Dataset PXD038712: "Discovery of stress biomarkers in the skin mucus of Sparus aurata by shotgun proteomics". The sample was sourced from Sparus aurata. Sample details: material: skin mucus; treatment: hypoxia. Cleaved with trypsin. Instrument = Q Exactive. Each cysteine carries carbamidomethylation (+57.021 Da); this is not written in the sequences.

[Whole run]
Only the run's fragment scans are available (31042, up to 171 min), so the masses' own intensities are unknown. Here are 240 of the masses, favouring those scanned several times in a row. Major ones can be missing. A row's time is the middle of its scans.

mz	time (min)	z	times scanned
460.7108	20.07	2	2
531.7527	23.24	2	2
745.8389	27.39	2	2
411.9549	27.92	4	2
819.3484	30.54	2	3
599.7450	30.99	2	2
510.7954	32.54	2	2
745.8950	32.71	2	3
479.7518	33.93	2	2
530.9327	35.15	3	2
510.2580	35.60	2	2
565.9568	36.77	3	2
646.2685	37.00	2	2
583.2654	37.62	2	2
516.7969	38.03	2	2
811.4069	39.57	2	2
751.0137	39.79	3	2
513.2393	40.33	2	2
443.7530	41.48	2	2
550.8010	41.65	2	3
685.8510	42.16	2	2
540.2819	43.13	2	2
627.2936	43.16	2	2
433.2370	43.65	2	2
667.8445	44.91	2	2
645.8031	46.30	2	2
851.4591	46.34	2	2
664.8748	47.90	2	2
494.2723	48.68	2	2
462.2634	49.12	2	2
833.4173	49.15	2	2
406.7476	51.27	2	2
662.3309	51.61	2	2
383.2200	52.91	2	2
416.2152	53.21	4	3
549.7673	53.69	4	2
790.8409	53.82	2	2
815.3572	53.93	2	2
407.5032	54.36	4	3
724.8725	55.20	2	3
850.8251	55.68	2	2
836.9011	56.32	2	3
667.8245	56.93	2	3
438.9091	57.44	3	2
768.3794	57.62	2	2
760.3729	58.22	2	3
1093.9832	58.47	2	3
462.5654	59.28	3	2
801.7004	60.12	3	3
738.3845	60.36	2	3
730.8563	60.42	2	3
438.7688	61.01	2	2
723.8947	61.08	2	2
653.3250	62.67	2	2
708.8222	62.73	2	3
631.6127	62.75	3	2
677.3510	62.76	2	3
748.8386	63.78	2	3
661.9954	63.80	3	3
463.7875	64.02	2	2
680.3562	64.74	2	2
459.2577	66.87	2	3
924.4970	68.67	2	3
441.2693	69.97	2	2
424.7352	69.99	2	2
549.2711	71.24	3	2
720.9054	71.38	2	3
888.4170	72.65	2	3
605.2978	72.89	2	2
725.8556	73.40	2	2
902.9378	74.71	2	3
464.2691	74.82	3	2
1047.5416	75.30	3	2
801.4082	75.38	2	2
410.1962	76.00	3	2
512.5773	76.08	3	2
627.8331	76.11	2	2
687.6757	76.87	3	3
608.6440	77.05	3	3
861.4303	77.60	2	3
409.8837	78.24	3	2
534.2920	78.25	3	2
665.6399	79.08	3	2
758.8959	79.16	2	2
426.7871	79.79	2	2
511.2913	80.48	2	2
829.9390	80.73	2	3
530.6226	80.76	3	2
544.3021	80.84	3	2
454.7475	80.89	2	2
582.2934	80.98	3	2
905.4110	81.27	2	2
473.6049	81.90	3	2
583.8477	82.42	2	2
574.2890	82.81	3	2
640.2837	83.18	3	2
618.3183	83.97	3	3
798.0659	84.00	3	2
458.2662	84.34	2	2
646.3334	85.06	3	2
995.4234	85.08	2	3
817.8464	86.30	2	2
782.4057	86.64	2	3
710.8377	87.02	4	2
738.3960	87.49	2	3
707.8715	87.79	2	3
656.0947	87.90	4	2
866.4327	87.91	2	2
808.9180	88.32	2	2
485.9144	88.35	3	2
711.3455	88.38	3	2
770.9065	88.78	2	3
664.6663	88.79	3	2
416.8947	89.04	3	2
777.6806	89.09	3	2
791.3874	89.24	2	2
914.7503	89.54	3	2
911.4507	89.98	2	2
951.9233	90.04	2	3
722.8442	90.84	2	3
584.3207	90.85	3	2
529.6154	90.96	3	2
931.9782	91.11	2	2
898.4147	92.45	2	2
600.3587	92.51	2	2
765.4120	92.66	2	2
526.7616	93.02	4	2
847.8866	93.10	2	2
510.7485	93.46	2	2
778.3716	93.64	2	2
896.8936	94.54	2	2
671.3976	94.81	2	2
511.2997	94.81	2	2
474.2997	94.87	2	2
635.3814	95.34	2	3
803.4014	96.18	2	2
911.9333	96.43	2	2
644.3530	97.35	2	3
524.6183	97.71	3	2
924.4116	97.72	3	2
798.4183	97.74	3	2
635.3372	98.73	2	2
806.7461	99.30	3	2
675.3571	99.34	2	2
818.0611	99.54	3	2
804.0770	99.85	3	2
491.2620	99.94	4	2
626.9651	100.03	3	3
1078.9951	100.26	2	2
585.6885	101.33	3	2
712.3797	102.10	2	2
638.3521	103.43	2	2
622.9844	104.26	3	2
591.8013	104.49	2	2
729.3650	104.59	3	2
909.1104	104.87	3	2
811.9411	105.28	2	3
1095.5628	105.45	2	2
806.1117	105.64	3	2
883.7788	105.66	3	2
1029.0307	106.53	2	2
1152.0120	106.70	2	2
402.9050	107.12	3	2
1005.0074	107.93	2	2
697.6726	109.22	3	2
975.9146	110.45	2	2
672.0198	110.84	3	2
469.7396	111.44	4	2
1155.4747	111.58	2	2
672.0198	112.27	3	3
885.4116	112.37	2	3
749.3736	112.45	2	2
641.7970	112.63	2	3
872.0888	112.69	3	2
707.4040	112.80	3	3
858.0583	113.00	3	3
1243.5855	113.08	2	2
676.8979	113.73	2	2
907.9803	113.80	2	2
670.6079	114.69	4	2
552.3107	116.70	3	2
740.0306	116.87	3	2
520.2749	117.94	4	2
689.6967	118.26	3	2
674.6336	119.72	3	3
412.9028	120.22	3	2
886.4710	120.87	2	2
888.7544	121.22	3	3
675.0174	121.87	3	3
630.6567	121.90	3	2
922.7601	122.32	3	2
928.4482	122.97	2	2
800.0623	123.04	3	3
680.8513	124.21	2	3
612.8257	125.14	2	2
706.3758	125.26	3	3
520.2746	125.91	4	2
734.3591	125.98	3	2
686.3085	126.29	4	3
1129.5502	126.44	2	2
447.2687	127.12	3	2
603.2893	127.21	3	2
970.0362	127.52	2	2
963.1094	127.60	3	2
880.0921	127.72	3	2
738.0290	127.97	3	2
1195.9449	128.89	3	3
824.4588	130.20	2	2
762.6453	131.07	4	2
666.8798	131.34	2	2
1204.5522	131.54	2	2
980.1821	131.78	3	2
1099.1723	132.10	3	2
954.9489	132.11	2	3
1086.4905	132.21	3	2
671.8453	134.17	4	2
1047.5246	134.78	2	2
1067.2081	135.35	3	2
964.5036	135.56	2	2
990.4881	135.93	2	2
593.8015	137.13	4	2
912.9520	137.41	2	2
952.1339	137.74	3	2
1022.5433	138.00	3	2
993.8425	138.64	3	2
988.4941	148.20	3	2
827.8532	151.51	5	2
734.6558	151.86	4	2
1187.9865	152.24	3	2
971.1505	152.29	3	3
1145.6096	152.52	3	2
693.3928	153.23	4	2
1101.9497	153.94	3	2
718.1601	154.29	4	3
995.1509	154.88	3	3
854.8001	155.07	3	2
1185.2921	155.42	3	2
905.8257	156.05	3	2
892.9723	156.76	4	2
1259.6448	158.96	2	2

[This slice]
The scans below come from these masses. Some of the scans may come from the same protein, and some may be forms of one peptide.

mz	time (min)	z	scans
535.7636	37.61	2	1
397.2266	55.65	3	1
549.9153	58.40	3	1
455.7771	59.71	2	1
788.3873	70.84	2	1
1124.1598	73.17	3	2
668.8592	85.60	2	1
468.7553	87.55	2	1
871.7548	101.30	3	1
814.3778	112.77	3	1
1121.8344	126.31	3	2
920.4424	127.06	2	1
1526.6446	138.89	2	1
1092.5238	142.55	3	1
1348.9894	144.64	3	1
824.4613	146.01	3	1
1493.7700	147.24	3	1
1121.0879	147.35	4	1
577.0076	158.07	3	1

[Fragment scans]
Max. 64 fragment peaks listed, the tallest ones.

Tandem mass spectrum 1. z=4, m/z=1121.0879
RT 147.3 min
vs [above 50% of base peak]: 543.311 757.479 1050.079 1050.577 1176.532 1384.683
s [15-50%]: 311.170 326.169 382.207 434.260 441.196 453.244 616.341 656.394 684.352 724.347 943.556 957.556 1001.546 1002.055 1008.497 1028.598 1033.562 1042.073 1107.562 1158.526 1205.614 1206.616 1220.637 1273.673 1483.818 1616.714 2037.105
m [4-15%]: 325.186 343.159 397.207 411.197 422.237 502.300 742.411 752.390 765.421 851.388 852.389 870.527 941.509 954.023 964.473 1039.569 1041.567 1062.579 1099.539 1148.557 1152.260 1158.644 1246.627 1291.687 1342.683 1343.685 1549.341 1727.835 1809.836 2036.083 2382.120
Peptide call: ETFDPEKETVPEVDPNAQLLQPPPPINPLDTNWPLLTVSK selected as M+2 [45%]; ETFDPEKETVPEVDPN(+0.98)AQLLQPPPPINPLDTNWPLLTVSK selected as M+1 [30%]; ETFDPEKETVPEVDPNAQ(+0.98)LLQPPPPINPLDTNWPLLTVSK selected as M+1 [10%]; ETFDPEKETVPEVDPNAQLLQ(+0.98)PPPPINPLDTNWPLLTVSK selected as M+1 [5%]
Protein: Coatomer subunit alpha (COPA, A0A671W9R9)
Peak labels for the leading candidate: int PIN 325.186 | int VPE 326.169 | int PNAQ 411.197 | int PPIN 422.237 | y4 434.260 | int PEVD 441.196 | int PPPPI 502.300 | int PPPPIN 616.341 | int PEKETV 684.352 | y13²⁺ 742.411 | y7 757.479 | y8 943.556 | y18²⁺ 1001.546 | y18²⁺+i 1002.055 | y19-NH3²⁺ 1041.567 | y19-NH3²⁺+i 1042.073 | y19²⁺ 1050.079 | y19²⁺+i 1050.577 | b10-H2O 1158.526 | y10 1158.644 | b10 1176.532 | y11 1273.673 | y13 1483.818 | b14 1616.714 | b16-H2O 1809.836

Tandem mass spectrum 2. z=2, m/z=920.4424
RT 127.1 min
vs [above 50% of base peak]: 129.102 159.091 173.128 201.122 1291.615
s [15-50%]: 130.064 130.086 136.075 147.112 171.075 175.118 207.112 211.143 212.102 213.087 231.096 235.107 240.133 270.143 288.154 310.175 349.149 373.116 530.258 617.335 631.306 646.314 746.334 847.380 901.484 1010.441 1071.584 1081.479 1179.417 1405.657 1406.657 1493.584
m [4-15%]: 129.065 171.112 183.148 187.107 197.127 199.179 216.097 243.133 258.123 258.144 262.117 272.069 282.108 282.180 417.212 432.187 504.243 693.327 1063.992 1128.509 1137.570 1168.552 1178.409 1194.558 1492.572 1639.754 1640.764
Peptide call: TVSFNPLAYTDTGYYK [99%]
Protein: Ig-like domain-containing protein (ceacam1, A0A671W9X8)
Peak labels: y1-H2O 129.102 | y1-NH3 130.086 | imm Y 136.075 | y1 147.112 | a2 173.128 | int PL-CO 183.148 | int VS 187.107 | b2 201.122 | int SF-CO 207.112 | int PL 211.143 | int NP 212.102 | int SF 235.107 | int FN 262.117 | b3-H2O 270.143 | int PLA 282.180 | b3 288.154 | y2 310.175 | int SFN 349.149 | b4-H2O 417.212 | y4 530.258 | y5 631.306 | b6 646.314 | y6 746.334 | y7 847.380 | y8 1010.441 | y9 1081.479 | y10 1194.558 | y11 1291.615 | y12 1405.657 | y12+i 1406.657 | y14 1639.754 | y14+i 1640.764

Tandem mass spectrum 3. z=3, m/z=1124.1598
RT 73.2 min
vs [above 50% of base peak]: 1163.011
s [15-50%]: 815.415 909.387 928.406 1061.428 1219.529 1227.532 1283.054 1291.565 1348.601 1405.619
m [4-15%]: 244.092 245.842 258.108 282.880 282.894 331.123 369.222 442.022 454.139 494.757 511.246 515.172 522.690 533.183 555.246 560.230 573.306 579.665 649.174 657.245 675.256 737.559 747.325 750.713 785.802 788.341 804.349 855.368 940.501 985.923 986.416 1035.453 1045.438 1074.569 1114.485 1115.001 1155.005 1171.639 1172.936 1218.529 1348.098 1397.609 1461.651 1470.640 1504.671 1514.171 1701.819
Peptide call: AASDSQDLQEPSAVDFTNPRDTDSTQESSDR selected as M+1 [90%]
Protein: Interleukin 16 (IL16, A0A671TQB0)
Peak labels: int QD 244.092 | int QE 258.108 | int DSQ 331.123 | b6 560.230 | b7-H2O 657.245 | b7 675.256 | y13²⁺ 747.325 | b8 788.341 | y14²⁺ 804.349 | y8 909.387 | y16²⁺ 928.406 | y17²⁺ 985.923 | y17²⁺+i 986.416 | y18²⁺ 1035.453 | b10 1045.438 | y20²⁺ 1114.485 | y21²⁺ 1163.011 | y22-H2O²⁺ 1218.529 | y22²⁺ 1227.532 | y23-NH3²⁺ 1283.054 | y23²⁺ 1291.565 | y24²⁺ 1348.098 | y24²⁺+i 1348.601 | y25²⁺ 1405.619

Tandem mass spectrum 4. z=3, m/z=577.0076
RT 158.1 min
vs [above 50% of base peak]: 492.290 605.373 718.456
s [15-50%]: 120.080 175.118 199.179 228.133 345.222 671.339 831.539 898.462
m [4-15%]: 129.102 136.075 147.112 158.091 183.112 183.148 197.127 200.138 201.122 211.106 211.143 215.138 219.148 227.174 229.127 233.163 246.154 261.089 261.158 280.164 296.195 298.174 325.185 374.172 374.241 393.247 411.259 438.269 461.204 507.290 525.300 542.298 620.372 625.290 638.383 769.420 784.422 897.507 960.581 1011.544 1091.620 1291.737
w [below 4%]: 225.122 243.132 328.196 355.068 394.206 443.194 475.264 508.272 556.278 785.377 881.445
Peptide call: INPLSLMEIILFVAR [99%]
Protein: 26S proteasome non-ATPase regulatory subunit 13 (PSMD13, A0A671WLZ0)
Peak labels: imm F 120.080 | y1-NH3 158.091 | y1 175.118 | int LS-H2O 183.112 | int PL-CO 183.148 | int II-CO 199.179 | a2 200.138 | int LS 201.122 | b2-NH3 211.106 | int PL 211.143 | int EI-CO 215.138 | int EI-H2O 225.122 | int II 227.174 | b2 228.133 | y2-NH3 229.127 | int LF-CO 233.163 | int EI 243.132 | y2 246.154 | int ME 261.089 | int LF 261.158 | int PLS-H2O 280.164 | int PLS 298.174 | b3 325.185 | y3-NH3 328.196 | y3 345.222 | int LME 374.172 | int ILF 374.241 | int PLSL 411.259 | b4 438.269 | int SLME 461.204 | y4-NH3 475.264 | y4 492.290 | b5-H2O 507.290 | b5-NH3 508.272 | b5 525.300 | int PLSLM 542.298 | y5 605.373 | b6-H2O 620.372 | b6 638.383 | int PLSLME 671.339 | y6 718.456 | b7 769.420 | y7 831.539 | b8-NH3 881.445 | b8 898.462 | y8 960.581 | b9 1011.544 | y9 1091.620 | y11 1291.737

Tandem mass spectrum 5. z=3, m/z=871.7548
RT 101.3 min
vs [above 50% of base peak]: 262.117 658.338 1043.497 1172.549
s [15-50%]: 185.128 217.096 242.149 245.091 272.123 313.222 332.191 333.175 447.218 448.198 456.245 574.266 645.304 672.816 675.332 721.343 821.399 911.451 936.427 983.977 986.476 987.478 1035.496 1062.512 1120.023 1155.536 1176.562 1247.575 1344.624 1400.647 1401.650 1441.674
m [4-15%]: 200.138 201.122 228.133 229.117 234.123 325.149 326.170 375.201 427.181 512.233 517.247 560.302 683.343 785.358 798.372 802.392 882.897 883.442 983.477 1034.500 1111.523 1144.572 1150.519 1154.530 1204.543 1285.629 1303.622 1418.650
Peptide call: FNLDGTAERPAPPPDVDYPLDGEK [99%]
Protein: Actin-related protein 10 (ACTR10, A0A671YPC3)
Peak labels: int NL-CO 200.138 | int LD-CO 201.122 | int NL 228.133 | int LD 229.117 | a2 234.123 | b2-NH3 245.091 | b2 262.117 | int PLD 326.170 | y3 333.175 | b3 375.201 | int PDVD 427.181 | y4 448.198 | int PLDGE 512.233 | y6 658.338 | y12²⁺ 672.816 | b13-NH3²⁺ 675.332 | y13²⁺ 721.343 | y7 821.399 | y16²⁺ 883.442 | y8 936.427 | y18²⁺ 983.477 | y18²⁺+i 983.977 | y9 1035.496 | y20²⁺ 1062.512 | y21²⁺ 1120.023 | y10 1150.519 | b11-NH3 1155.536 | y22²⁺ 1176.562 | y11 1247.575 | y12 1344.624 | y13 1441.674

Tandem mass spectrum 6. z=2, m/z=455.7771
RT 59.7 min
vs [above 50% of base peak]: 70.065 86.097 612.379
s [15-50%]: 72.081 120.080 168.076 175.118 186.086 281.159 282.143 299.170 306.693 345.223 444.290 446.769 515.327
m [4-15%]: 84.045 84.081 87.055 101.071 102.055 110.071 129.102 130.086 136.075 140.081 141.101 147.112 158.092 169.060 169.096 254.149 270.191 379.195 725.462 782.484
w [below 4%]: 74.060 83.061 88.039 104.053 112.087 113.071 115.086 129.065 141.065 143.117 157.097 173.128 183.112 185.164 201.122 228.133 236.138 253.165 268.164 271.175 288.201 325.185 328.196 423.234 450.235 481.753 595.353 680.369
Peptide call: QGLPAVGLR [99%]
Protein: Coatomer subunit alpha (COPA, A0A671W9R9)
Peak labels: imm P 70.065 | imm V 72.081 | imm Q-NH3 84.045 | imm L/I 86.097 | a1 101.071 | imm R-NH3 112.087 | int VG-CO 129.102 | int PA-CO 141.101 | int VG 157.097 | a2 158.092 | b2-H2O 168.076 | b2-NH3 169.060 | int PA 169.096 | y1 175.118 | b2 186.086 | int AVG 228.133 | int GLP 268.164 | y2-H2O 270.191 | a3 271.175 | b3-H2O 281.159 | b3-NH3 282.143 | y2 288.201 | b3 299.170 | y6²⁺ 306.693 | int PAVG 325.185 | y3-NH3 328.196 | y3 345.223 | b4-NH3 379.195 | y4 444.290 | prec-H2O²⁺ 446.769 | b5-NH3 450.235 | y5 515.327 | y6-NH3 595.353 | y6 612.379 | y7 725.462 | y8 782.484

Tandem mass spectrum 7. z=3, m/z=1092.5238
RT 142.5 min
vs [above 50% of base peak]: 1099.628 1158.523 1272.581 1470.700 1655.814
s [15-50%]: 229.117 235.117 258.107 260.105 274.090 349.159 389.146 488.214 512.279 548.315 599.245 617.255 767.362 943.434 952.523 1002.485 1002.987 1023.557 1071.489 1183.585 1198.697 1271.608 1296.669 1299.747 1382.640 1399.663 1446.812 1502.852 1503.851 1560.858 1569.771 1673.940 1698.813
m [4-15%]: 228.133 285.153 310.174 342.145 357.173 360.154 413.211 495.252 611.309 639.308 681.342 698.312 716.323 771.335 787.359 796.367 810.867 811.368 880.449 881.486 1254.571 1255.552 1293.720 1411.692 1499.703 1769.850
Peptide call: TLTDAHQLNYDPHNPFDLCAASFVPLYR [90%]
Protein: Coatomer subunit alpha (COPA, A0A671W9R9)
Peak labels: int PHN 349.159 | int PFD 360.154 | int DLC 389.146 | y9²⁺ 512.279 | y4 548.315 | a6 611.309 | b6 639.308 | b7 767.362 | b14²⁺ 810.867 | b14²⁺+i 811.368 | b8 880.449 | y7 881.486 | y8 952.523 | y17²⁺ 1002.485 | y17²⁺+i 1002.987 | y9 1023.557 | y10 1183.585 | b11-H2O 1254.571 | b11-NH3 1255.552 | b11 1272.581 | y11 1296.669 | y12 1411.692 | y14 1655.814 | y15 1769.850

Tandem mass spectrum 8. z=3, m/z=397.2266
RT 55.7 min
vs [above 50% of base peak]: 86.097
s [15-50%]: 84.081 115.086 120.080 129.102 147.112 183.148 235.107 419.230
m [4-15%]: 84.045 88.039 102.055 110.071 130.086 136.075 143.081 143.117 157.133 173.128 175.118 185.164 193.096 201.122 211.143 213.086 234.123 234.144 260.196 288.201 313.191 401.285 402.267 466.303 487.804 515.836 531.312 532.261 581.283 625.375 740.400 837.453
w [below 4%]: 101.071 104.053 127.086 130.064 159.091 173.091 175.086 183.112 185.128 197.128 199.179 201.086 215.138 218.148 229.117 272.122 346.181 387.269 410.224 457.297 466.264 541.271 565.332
Peptide call: AAPLPDSHLLR [99%]
Protein: Interleukin 16 (IL16, A0A671TQB0)
Peak labels: imm L/I 86.097 | imm D 88.039 | imm H 110.071 | a2 115.086 | b2 143.081 | y1 175.118 | y2 288.201 | y5²⁺ 313.191 | y3 401.285 | y7-H2O²⁺ 410.224 | y7²⁺ 419.230 | y5 625.375 | y6 740.400 | y7 837.453

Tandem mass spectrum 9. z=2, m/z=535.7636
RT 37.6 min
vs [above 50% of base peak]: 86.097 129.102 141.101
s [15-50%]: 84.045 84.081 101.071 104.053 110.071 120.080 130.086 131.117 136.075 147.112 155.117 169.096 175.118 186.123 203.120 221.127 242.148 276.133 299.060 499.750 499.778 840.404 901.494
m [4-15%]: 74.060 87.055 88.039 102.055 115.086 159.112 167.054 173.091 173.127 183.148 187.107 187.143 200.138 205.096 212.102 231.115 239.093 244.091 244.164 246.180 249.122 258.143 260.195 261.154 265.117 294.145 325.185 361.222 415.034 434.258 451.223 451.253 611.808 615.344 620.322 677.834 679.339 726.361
Peptide call: VMNYESSIK [99%]
Protein: Uncharacterized LOC115580777 (LOC115580779, A0A671VUI5)
Peak labels: imm E-H2O 84.045 | imm K-NH3 84.081 | imm L/I 86.097 | imm N 87.055 | imm E 102.055 | imm M 104.053 | y1-H2O 129.102 | y1-NH3 130.086 | imm Y 136.075 | y1 147.112 | a2 203.120 | b2 231.115 | y2 260.195 | y4 434.258 | y6 726.361 | y7 840.404

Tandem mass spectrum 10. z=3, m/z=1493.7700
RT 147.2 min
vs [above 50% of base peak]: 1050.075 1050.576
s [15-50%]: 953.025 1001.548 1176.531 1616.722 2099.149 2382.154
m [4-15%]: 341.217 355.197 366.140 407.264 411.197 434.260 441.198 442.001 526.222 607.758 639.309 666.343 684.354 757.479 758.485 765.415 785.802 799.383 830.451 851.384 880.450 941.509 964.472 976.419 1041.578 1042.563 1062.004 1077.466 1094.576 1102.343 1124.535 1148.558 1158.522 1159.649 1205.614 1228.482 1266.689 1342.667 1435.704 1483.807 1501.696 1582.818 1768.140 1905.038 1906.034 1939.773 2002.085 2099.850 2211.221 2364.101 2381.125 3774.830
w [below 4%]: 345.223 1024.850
Peptide call: ETFDPEKETVPEVDPNAQLLQPPPPINPLDTNWPLLTVSK [90%]
Protein: Coatomer subunit alpha (COPA, A0A671W9R9)
Peak labels: int PEK 355.197 | int PNAQ 411.197 | y4 434.260 | int PEVD 441.198 | int PEKETV 684.354 | y7 757.479 | y17²⁺ 953.025 | b8 976.419 | y18²⁺ 1001.548 | y19²⁺ 1050.075 | y19²⁺+i 1050.576 | b9 1077.466 | b10-H2O 1158.522 | b10 1176.531 | y13 1483.807 | b13 1501.696 | b14 1616.722 | y17 1905.038 | y17+i 1906.034 | y18 2002.085 | y19 2099.149 | b21-NH3 2364.101 | b21 2381.125

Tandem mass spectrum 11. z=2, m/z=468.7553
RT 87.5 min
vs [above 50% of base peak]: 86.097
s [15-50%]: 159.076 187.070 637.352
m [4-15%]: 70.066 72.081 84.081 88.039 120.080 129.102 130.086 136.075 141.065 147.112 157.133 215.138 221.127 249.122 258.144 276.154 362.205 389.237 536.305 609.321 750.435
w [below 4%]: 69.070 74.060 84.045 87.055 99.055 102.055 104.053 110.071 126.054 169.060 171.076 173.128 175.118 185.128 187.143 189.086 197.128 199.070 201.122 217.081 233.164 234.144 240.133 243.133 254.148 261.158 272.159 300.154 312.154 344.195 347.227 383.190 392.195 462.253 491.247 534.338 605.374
Peptide call: DAITFLEK [99%]
Protein: 26S proteasome non-ATPase regulatory subunit 13 (PSMD13, A0A671WLZ0)
Peak labels: imm T 74.060 | imm E-H2O 84.045 | imm K-NH3 84.081 | imm L/I 86.097 | a1 88.039 | imm E 102.055 | imm F 120.080 | y1-H2O 129.102 | y1-NH3 130.086 | y1 147.112 | int AI-CO 157.133 | a2 159.076 | b2-H2O 169.060 | int AI 185.128 | b2 187.070 | int IT-CO 187.143 | int IT-H2O 197.128 | int IT 215.138 | int TF-CO 221.127 | int FL-CO 233.164 | int LE 243.133 | int TF 249.122 | y2-H2O 258.144 | int FL 261.158 | a3 272.159 | y2 276.154 | b3 300.154 | int ITF-H2O 344.195 | int ITF 362.205 | b4-H2O 383.190 | y3 389.237 | int TFLE 491.247 | y4 536.305 | y5 637.352 | y6 750.435

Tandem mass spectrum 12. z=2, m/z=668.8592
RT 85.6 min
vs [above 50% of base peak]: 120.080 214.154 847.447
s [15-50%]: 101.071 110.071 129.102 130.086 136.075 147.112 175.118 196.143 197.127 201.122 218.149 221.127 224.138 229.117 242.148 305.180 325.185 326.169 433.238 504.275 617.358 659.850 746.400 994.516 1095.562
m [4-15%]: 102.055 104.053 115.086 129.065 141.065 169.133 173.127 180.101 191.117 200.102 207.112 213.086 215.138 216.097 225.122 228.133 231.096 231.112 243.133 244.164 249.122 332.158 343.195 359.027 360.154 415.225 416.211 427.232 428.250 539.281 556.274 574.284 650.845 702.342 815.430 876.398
Peptide call: QLTFTEIAQSAK [99%]
Protein: 26S proteasome non-ATPase regulatory subunit 13 (PSMD13, A0A671WLZ0)
Peak labels: a1 101.071 | imm E 102.055 | imm F 120.080 | y1-H2O 129.102 | y1-NH3 130.086 | y1 147.112 | int LT-H2O 197.127 | int AQ 200.102 | y2-NH3 201.122 | int TE-H2O 213.086 | a2 214.154 | int LT 215.138 | int QS 216.097 | y2 218.149 | int TF-CO 221.127 | b2-H2O 224.138 | b2-NH3 225.122 | int TE 231.096 | int TF-H2O 231.112 | b2 242.148 | int EI 243.133 | int TF 249.122 | y3 305.180 | b3-H2O 325.185 | b3-NH3 326.169 | b3 343.195 | y4-H2O 415.225 | y4-NH3 416.211 | y4 433.238 | y5 504.275 | y10-H2O²⁺ 539.281 | b5-NH3 574.284 | y6 617.358 | prec-H2O²⁺ 659.850 | b6-H2O 702.342 | y7 746.400 | b7-H2O 815.430 | y8 847.447 | y9 994.516 | y10 1095.562

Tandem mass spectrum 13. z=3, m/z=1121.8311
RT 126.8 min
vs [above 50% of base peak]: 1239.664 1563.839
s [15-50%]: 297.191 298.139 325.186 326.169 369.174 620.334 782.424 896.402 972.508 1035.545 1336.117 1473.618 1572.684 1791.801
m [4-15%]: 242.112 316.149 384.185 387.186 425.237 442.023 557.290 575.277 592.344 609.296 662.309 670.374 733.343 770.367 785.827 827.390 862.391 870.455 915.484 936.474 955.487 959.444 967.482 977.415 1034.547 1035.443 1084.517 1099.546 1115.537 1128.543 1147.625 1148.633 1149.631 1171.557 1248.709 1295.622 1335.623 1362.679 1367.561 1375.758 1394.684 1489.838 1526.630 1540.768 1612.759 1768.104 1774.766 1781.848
Peptide call: AVKEEIAEEEDDDVPDLVENFDEASKNEAN [90%]
Protein: a variant or close relative of Transcription factor BTF3 (btf3l4, A0A671V1W6)
Peak labels: b5 557.290 | y5 575.277 | y6 662.309 | b6 670.374 | y7 733.343 | y8 862.391 | b8 870.455 | y16²⁺ 896.402 | y9 977.415 | b10 1128.543 | y12 1367.561 | b13 1473.618 | b14 1572.684 | y16-NH3 1774.766 | y16 1791.801
Looks chimeric with: DLSAPGSAAGPAGTVTSTASVPGGLPGLGPTSAGNIQK/3 at m/z 1121.25, with b3 316.149 | b4 387.186 | b9 770.367 | b10 827.390 | y9 915.484 | y10 972.508 | y13 1239.664 | y17 1563.839

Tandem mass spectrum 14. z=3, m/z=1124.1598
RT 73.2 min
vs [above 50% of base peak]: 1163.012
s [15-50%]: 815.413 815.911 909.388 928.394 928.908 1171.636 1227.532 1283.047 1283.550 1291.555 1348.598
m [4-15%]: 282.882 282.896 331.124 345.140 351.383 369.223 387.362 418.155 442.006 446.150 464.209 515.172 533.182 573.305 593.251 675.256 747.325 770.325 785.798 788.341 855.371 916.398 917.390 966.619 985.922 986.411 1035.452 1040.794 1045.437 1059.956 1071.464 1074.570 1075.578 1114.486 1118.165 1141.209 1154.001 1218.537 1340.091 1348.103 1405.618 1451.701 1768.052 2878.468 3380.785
Peptide call: AASDSQDLQEPSAVDFTNPRDTDSTQESSDR selected as M+1 [90%]
Protein: Interleukin 16 (IL16, A0A671TQB0)
Peak labels: int DSQ 331.124 | b4 345.140 | int SDSQ 418.155 | int DSQD 446.150 | y4 464.209 | y5 593.251 | b7 675.256 | y13²⁺ 747.325 | b8-H2O 770.325 | b8 788.341 | y8 909.388 | b9 916.398 | y17²⁺ 985.922 | y18²⁺ 1035.452 | b10 1045.437 | y20²⁺ 1114.486 | y21-H2O²⁺ 1154.001 | y21²⁺ 1163.012 | y22-H2O²⁺ 1218.537 | y22²⁺ 1227.532 | y23-NH3²⁺ 1283.047 | y23-NH3²⁺+i 1283.550 | y23²⁺ 1291.555 | y24²⁺ 1348.103 | y24²⁺+i 1348.598 | y25²⁺ 1405.618

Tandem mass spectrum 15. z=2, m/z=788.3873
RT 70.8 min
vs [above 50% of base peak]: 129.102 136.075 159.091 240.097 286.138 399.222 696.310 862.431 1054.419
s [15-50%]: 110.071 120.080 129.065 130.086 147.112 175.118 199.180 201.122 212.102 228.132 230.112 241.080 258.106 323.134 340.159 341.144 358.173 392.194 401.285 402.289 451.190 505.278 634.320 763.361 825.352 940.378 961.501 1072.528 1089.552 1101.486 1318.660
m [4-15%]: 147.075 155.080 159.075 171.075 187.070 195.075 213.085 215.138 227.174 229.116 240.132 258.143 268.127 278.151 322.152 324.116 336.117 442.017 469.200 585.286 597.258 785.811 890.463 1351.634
Peptide call: EQTQQVVEELNMK [99%]
Protein: Myosin VAb (LOC115586439, A0A671VJL4)
Peak labels: y1-H2O 129.102 | y1-NH3 130.086 | y1 147.112 | a2 230.112 | b2-H2O 240.097 | b2-NH3 241.080 | b2 258.106 | y2 278.151 | int QTQ-H2O 340.159 | b3-H2O 341.144 | int QTQ 358.173 | y3 392.194 | b4-H2O 469.200 | y4 505.278 | b5-H2O 597.258 | y5 634.320 | y6 763.361 | y7 862.431 | y8 961.501 | y9-NH3 1072.528 | y9 1089.552 | y11 1318.660

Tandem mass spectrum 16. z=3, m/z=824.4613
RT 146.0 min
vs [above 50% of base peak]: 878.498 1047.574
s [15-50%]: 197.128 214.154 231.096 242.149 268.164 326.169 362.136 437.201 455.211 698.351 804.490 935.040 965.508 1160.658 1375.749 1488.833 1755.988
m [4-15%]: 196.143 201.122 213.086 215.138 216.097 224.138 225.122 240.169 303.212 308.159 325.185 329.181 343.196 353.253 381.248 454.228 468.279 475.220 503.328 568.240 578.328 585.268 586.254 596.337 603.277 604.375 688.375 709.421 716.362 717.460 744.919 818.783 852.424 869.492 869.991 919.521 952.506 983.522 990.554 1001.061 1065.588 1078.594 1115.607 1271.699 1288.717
Peptide call: QLTEMLPGILSQLGADSLTSLRK [90%]
Protein: a variant or close relative of Transcription factor BTF3 (btf3l4, A0A671V1W6)
Peak labels: int LT-H2O 197.128 | int LS 201.122 | int TE-H2O 213.086 | a2 214.154 | int LT 215.138 | int SQ 216.097 | b2-H2O 224.138 | b2-NH3 225.122 | int TE 231.096 | b2 242.149 | int LPG 268.164 | y2 303.212 | b3-H2O 325.185 | b3-NH3 326.169 | int LSQ 329.181 | b3 343.196 | int TEM 362.136 | int LPGI 381.248 | b4-H2O 454.228 | b4-NH3 455.211 | int PGILS 468.279 | int LTEM 475.220 | y4 503.328 | b5-H2O 585.268 | b5-NH3 586.254 | int PGILSQ 596.337 | b5 603.277 | y5 604.375 | y13²⁺ 688.375 | b6-H2O 698.351 | b6 716.362 | y6 717.460 | y14²⁺ 744.919 | y7 804.490 | prec-NH3³⁺ 818.783 | b8-H2O 852.424 | y17-H2O²⁺ 869.492 | y17-NH3²⁺ 869.991 | y17²⁺ 878.498 | y8 919.521 | y18²⁺ 935.040 | b9-H2O 965.508 | b9 983.522 | y9 990.554 | y10 1047.574 | b10-H2O 1078.594 | y21²⁺ 1115.607 | y11 1160.658 | y12-NH3 1271.699 | y12 1288.717 | y13 1375.749 | y14 1488.833 | y17 1755.988

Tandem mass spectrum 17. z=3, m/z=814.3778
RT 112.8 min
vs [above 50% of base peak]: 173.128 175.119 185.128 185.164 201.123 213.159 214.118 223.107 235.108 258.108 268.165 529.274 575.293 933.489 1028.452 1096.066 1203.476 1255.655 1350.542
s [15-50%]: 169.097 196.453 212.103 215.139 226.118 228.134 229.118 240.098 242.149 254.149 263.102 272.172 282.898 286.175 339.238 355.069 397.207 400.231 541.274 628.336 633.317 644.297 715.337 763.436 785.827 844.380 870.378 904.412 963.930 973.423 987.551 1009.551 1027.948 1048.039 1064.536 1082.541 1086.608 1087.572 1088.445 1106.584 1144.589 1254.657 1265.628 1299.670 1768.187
Peptide call: no reliable match

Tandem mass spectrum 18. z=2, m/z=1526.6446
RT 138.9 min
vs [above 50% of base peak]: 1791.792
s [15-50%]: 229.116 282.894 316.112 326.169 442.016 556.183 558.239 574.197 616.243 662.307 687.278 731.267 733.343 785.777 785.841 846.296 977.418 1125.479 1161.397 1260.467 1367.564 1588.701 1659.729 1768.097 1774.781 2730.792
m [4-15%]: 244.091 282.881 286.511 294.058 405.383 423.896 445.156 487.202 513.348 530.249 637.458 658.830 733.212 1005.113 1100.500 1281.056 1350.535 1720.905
Peptide call: AEDIEEEDDDVPDLVENFDEASKNEAN selected as M+1 [90%]
Protein: Transcription factor BTF3 (btf3l4, A0A671V1W6)
Peak labels: int DI 229.116 | int EN 244.091 | b3 316.112 | int PDL 326.169 | int DDDV 445.156 | int EDIE 487.202 | b5 558.239 | y6 662.307 | b6 687.278 | y7 733.343 | y9 977.418 | b10 1161.397 | b11 1260.467 | y12-NH3 1350.535 | y12 1367.564 | y16-NH3 1774.781 | y16 1791.792

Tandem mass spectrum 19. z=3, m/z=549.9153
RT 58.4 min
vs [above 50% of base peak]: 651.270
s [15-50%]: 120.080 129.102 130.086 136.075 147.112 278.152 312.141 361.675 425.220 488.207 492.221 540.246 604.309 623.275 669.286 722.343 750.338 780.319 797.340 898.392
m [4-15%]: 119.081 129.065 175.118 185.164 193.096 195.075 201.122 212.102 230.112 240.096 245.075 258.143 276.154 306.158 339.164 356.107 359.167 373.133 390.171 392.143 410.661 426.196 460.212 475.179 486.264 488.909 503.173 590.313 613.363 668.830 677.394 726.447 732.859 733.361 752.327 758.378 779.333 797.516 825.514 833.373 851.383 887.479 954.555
Peptide call: SDREYVTQEDFMK [99%]
Protein: 26S proteasome regulatory subunit 10B (PSMC6, A0A671TVJ8)
Peak labels: imm F 120.080 | y1-H2O 129.102 | y1-NH3 130.086 | imm Y 136.075 | y1 147.112 | int VT 201.122 | int TQ-H2O 212.102 | int TQ 230.112 | int ED 245.075 | y2 278.152 | b3 359.167 | int QED 373.133 | y6-H2O²⁺ 390.171 | int EDF 392.143 | y3 425.220 | b7²⁺ 426.196 | a4 460.212 | b4 488.207 | y4 540.246 | a5 623.275 | b5 651.270 | y5 669.286 | a6 722.343 | b6 750.338 | y6-H2O 779.333 | y6-NH3 780.319 | y6 797.340 | b7-H2O 833.373 | b7 851.383 | y7 898.392

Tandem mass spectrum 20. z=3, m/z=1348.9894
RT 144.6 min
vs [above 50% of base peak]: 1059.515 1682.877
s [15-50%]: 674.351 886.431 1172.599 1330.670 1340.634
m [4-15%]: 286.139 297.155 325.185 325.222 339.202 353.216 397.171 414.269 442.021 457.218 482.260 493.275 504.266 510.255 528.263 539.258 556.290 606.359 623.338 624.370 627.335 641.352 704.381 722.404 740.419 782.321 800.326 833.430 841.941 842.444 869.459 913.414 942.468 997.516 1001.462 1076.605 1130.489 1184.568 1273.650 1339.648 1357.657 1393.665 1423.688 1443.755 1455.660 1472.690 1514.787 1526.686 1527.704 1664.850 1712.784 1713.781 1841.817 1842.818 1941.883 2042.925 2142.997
Peptide call: ELDGLLVEQCTVDTDTTTGQSVPAAIGTIPEETVEDIK [90%]
Protein: Actin-related protein 10 (ACTR10, A0A671YPC3)
Peak labels: int LDG 286.139 | int VPAA 339.202 | int PAAI 353.216 | b4-H2O 397.171 | y4 504.266 | b5-H2O 510.255 | b5 528.263 | b6-H2O 623.338 | b6 641.352 | y6 704.381 | b7-H2O 722.404 | b7 740.419 | y7 833.430 | y16²⁺ 841.941 | y16²⁺+i 842.444 | b8 869.459 | b9 997.516 | y9 1059.515 | y10 1172.599 | y11 1273.650 | y12 1330.670 | b12-H2O 1339.648 | b12-NH3 1340.634 | b12 1357.657 | y13 1443.755 | b13-NH3 1455.660 | b13 1472.690 | y14 1514.787 | y16-H2O 1664.850 | y16 1682.877
Looks chimeric with: VWGNVVTVEWADPIEDPDPEVMAK/2 at m/z 1348.66, with b4 457.218 | b5 556.290 | y6 674.351 | y8 886.431 | y9 1001.462 | y15 1712.784 | y16 1841.817

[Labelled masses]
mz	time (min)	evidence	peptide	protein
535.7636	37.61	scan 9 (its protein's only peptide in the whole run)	VMNYESSIK	Uncharacterized LOC115580777 (A0A671VUI5) (rests on one peptide)
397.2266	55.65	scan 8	AAPLPDSHLLR	IL16
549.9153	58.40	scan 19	SDREYVTQEDFMK	PSMC6
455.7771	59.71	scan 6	QGLPAVGLR	COPA
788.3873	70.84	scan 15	EQTQQVVEELNMK	Myosin VAb (A0A671VJL4)
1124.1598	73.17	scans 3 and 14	AASDSQDLQEPSAVDFTNPRDTDSTQESSDR selected as M+1	IL16
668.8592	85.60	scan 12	QLTFTEIAQSAK	PSMD13
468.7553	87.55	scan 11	DAITFLEK	PSMD13
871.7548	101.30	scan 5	FNLDGTAERPAPPPDVDYPLDGEK	ACTR10
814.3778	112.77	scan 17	no label	-
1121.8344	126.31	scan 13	AVKEEIAEEEDDDVPDLVENFDEASKNEAN	a variant or close relative of btf3l4
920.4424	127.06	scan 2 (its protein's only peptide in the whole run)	TVSFNPLAYTDTGYYK	ceacam1 (rests on one peptide)
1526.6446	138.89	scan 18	AEDIEEEDDDVPDLVENFDEASKNEAN selected as M+1	btf3l4
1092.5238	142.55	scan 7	TLTDAHQLNYDPHNPFDLCAASFVPLYR	COPA
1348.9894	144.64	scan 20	ELDGLLVEQCTVDTDTTTGQSVPAAIGTIPEETVEDIK	ACTR10
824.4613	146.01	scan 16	QLTEMLPGILSQLGADSLTSLRK	a variant or close relative of btf3l4
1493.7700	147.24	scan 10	ETFDPEKETVPEVDPNAQLLQPPPPINPLDTNWPLLTVSK	COPA
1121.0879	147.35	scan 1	ETFDPEKETVPEVDPNAQLLQPPPPINPLDTNWPLLTVSK selected as M+2 (uncertain)	COPA
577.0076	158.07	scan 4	INPLSLMEIILFVAR	PSMD13

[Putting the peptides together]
- Scans 1, 6, 7 and 10: 3 peptides of Coatomer subunit alpha (COPA, A0A671W9R9). These scans cover residues 776-815, 992-1000 and 1149-1176 of its 1222 residues.
- Scans 3, 8 and 14: 2 peptides of Interleukin 16 (IL16, A0A671TQB0). These scans cover residues 1249-1259 and 1291-1321 of its 1590 residues.
- Scans 4, 11 and 12: 3 peptides of 26S proteasome non-ATPase regulatory subunit 13 (PSMD13, A0A671WLZ0). These scans cover residues 89-103, 110-117 and 308-319 of its 394 residues.
- Scans 5 and 20: 2 peptides of Actin-related protein 10 (ACTR10, A0A671YPC3). These scans cover residues 174-211 and 231-254 of its 417 residues.
- Scans 13, 16 and 18: 3 peptides of Transcription factor BTF3 (btf3l4, A0A671V1W6) or of its close relatives.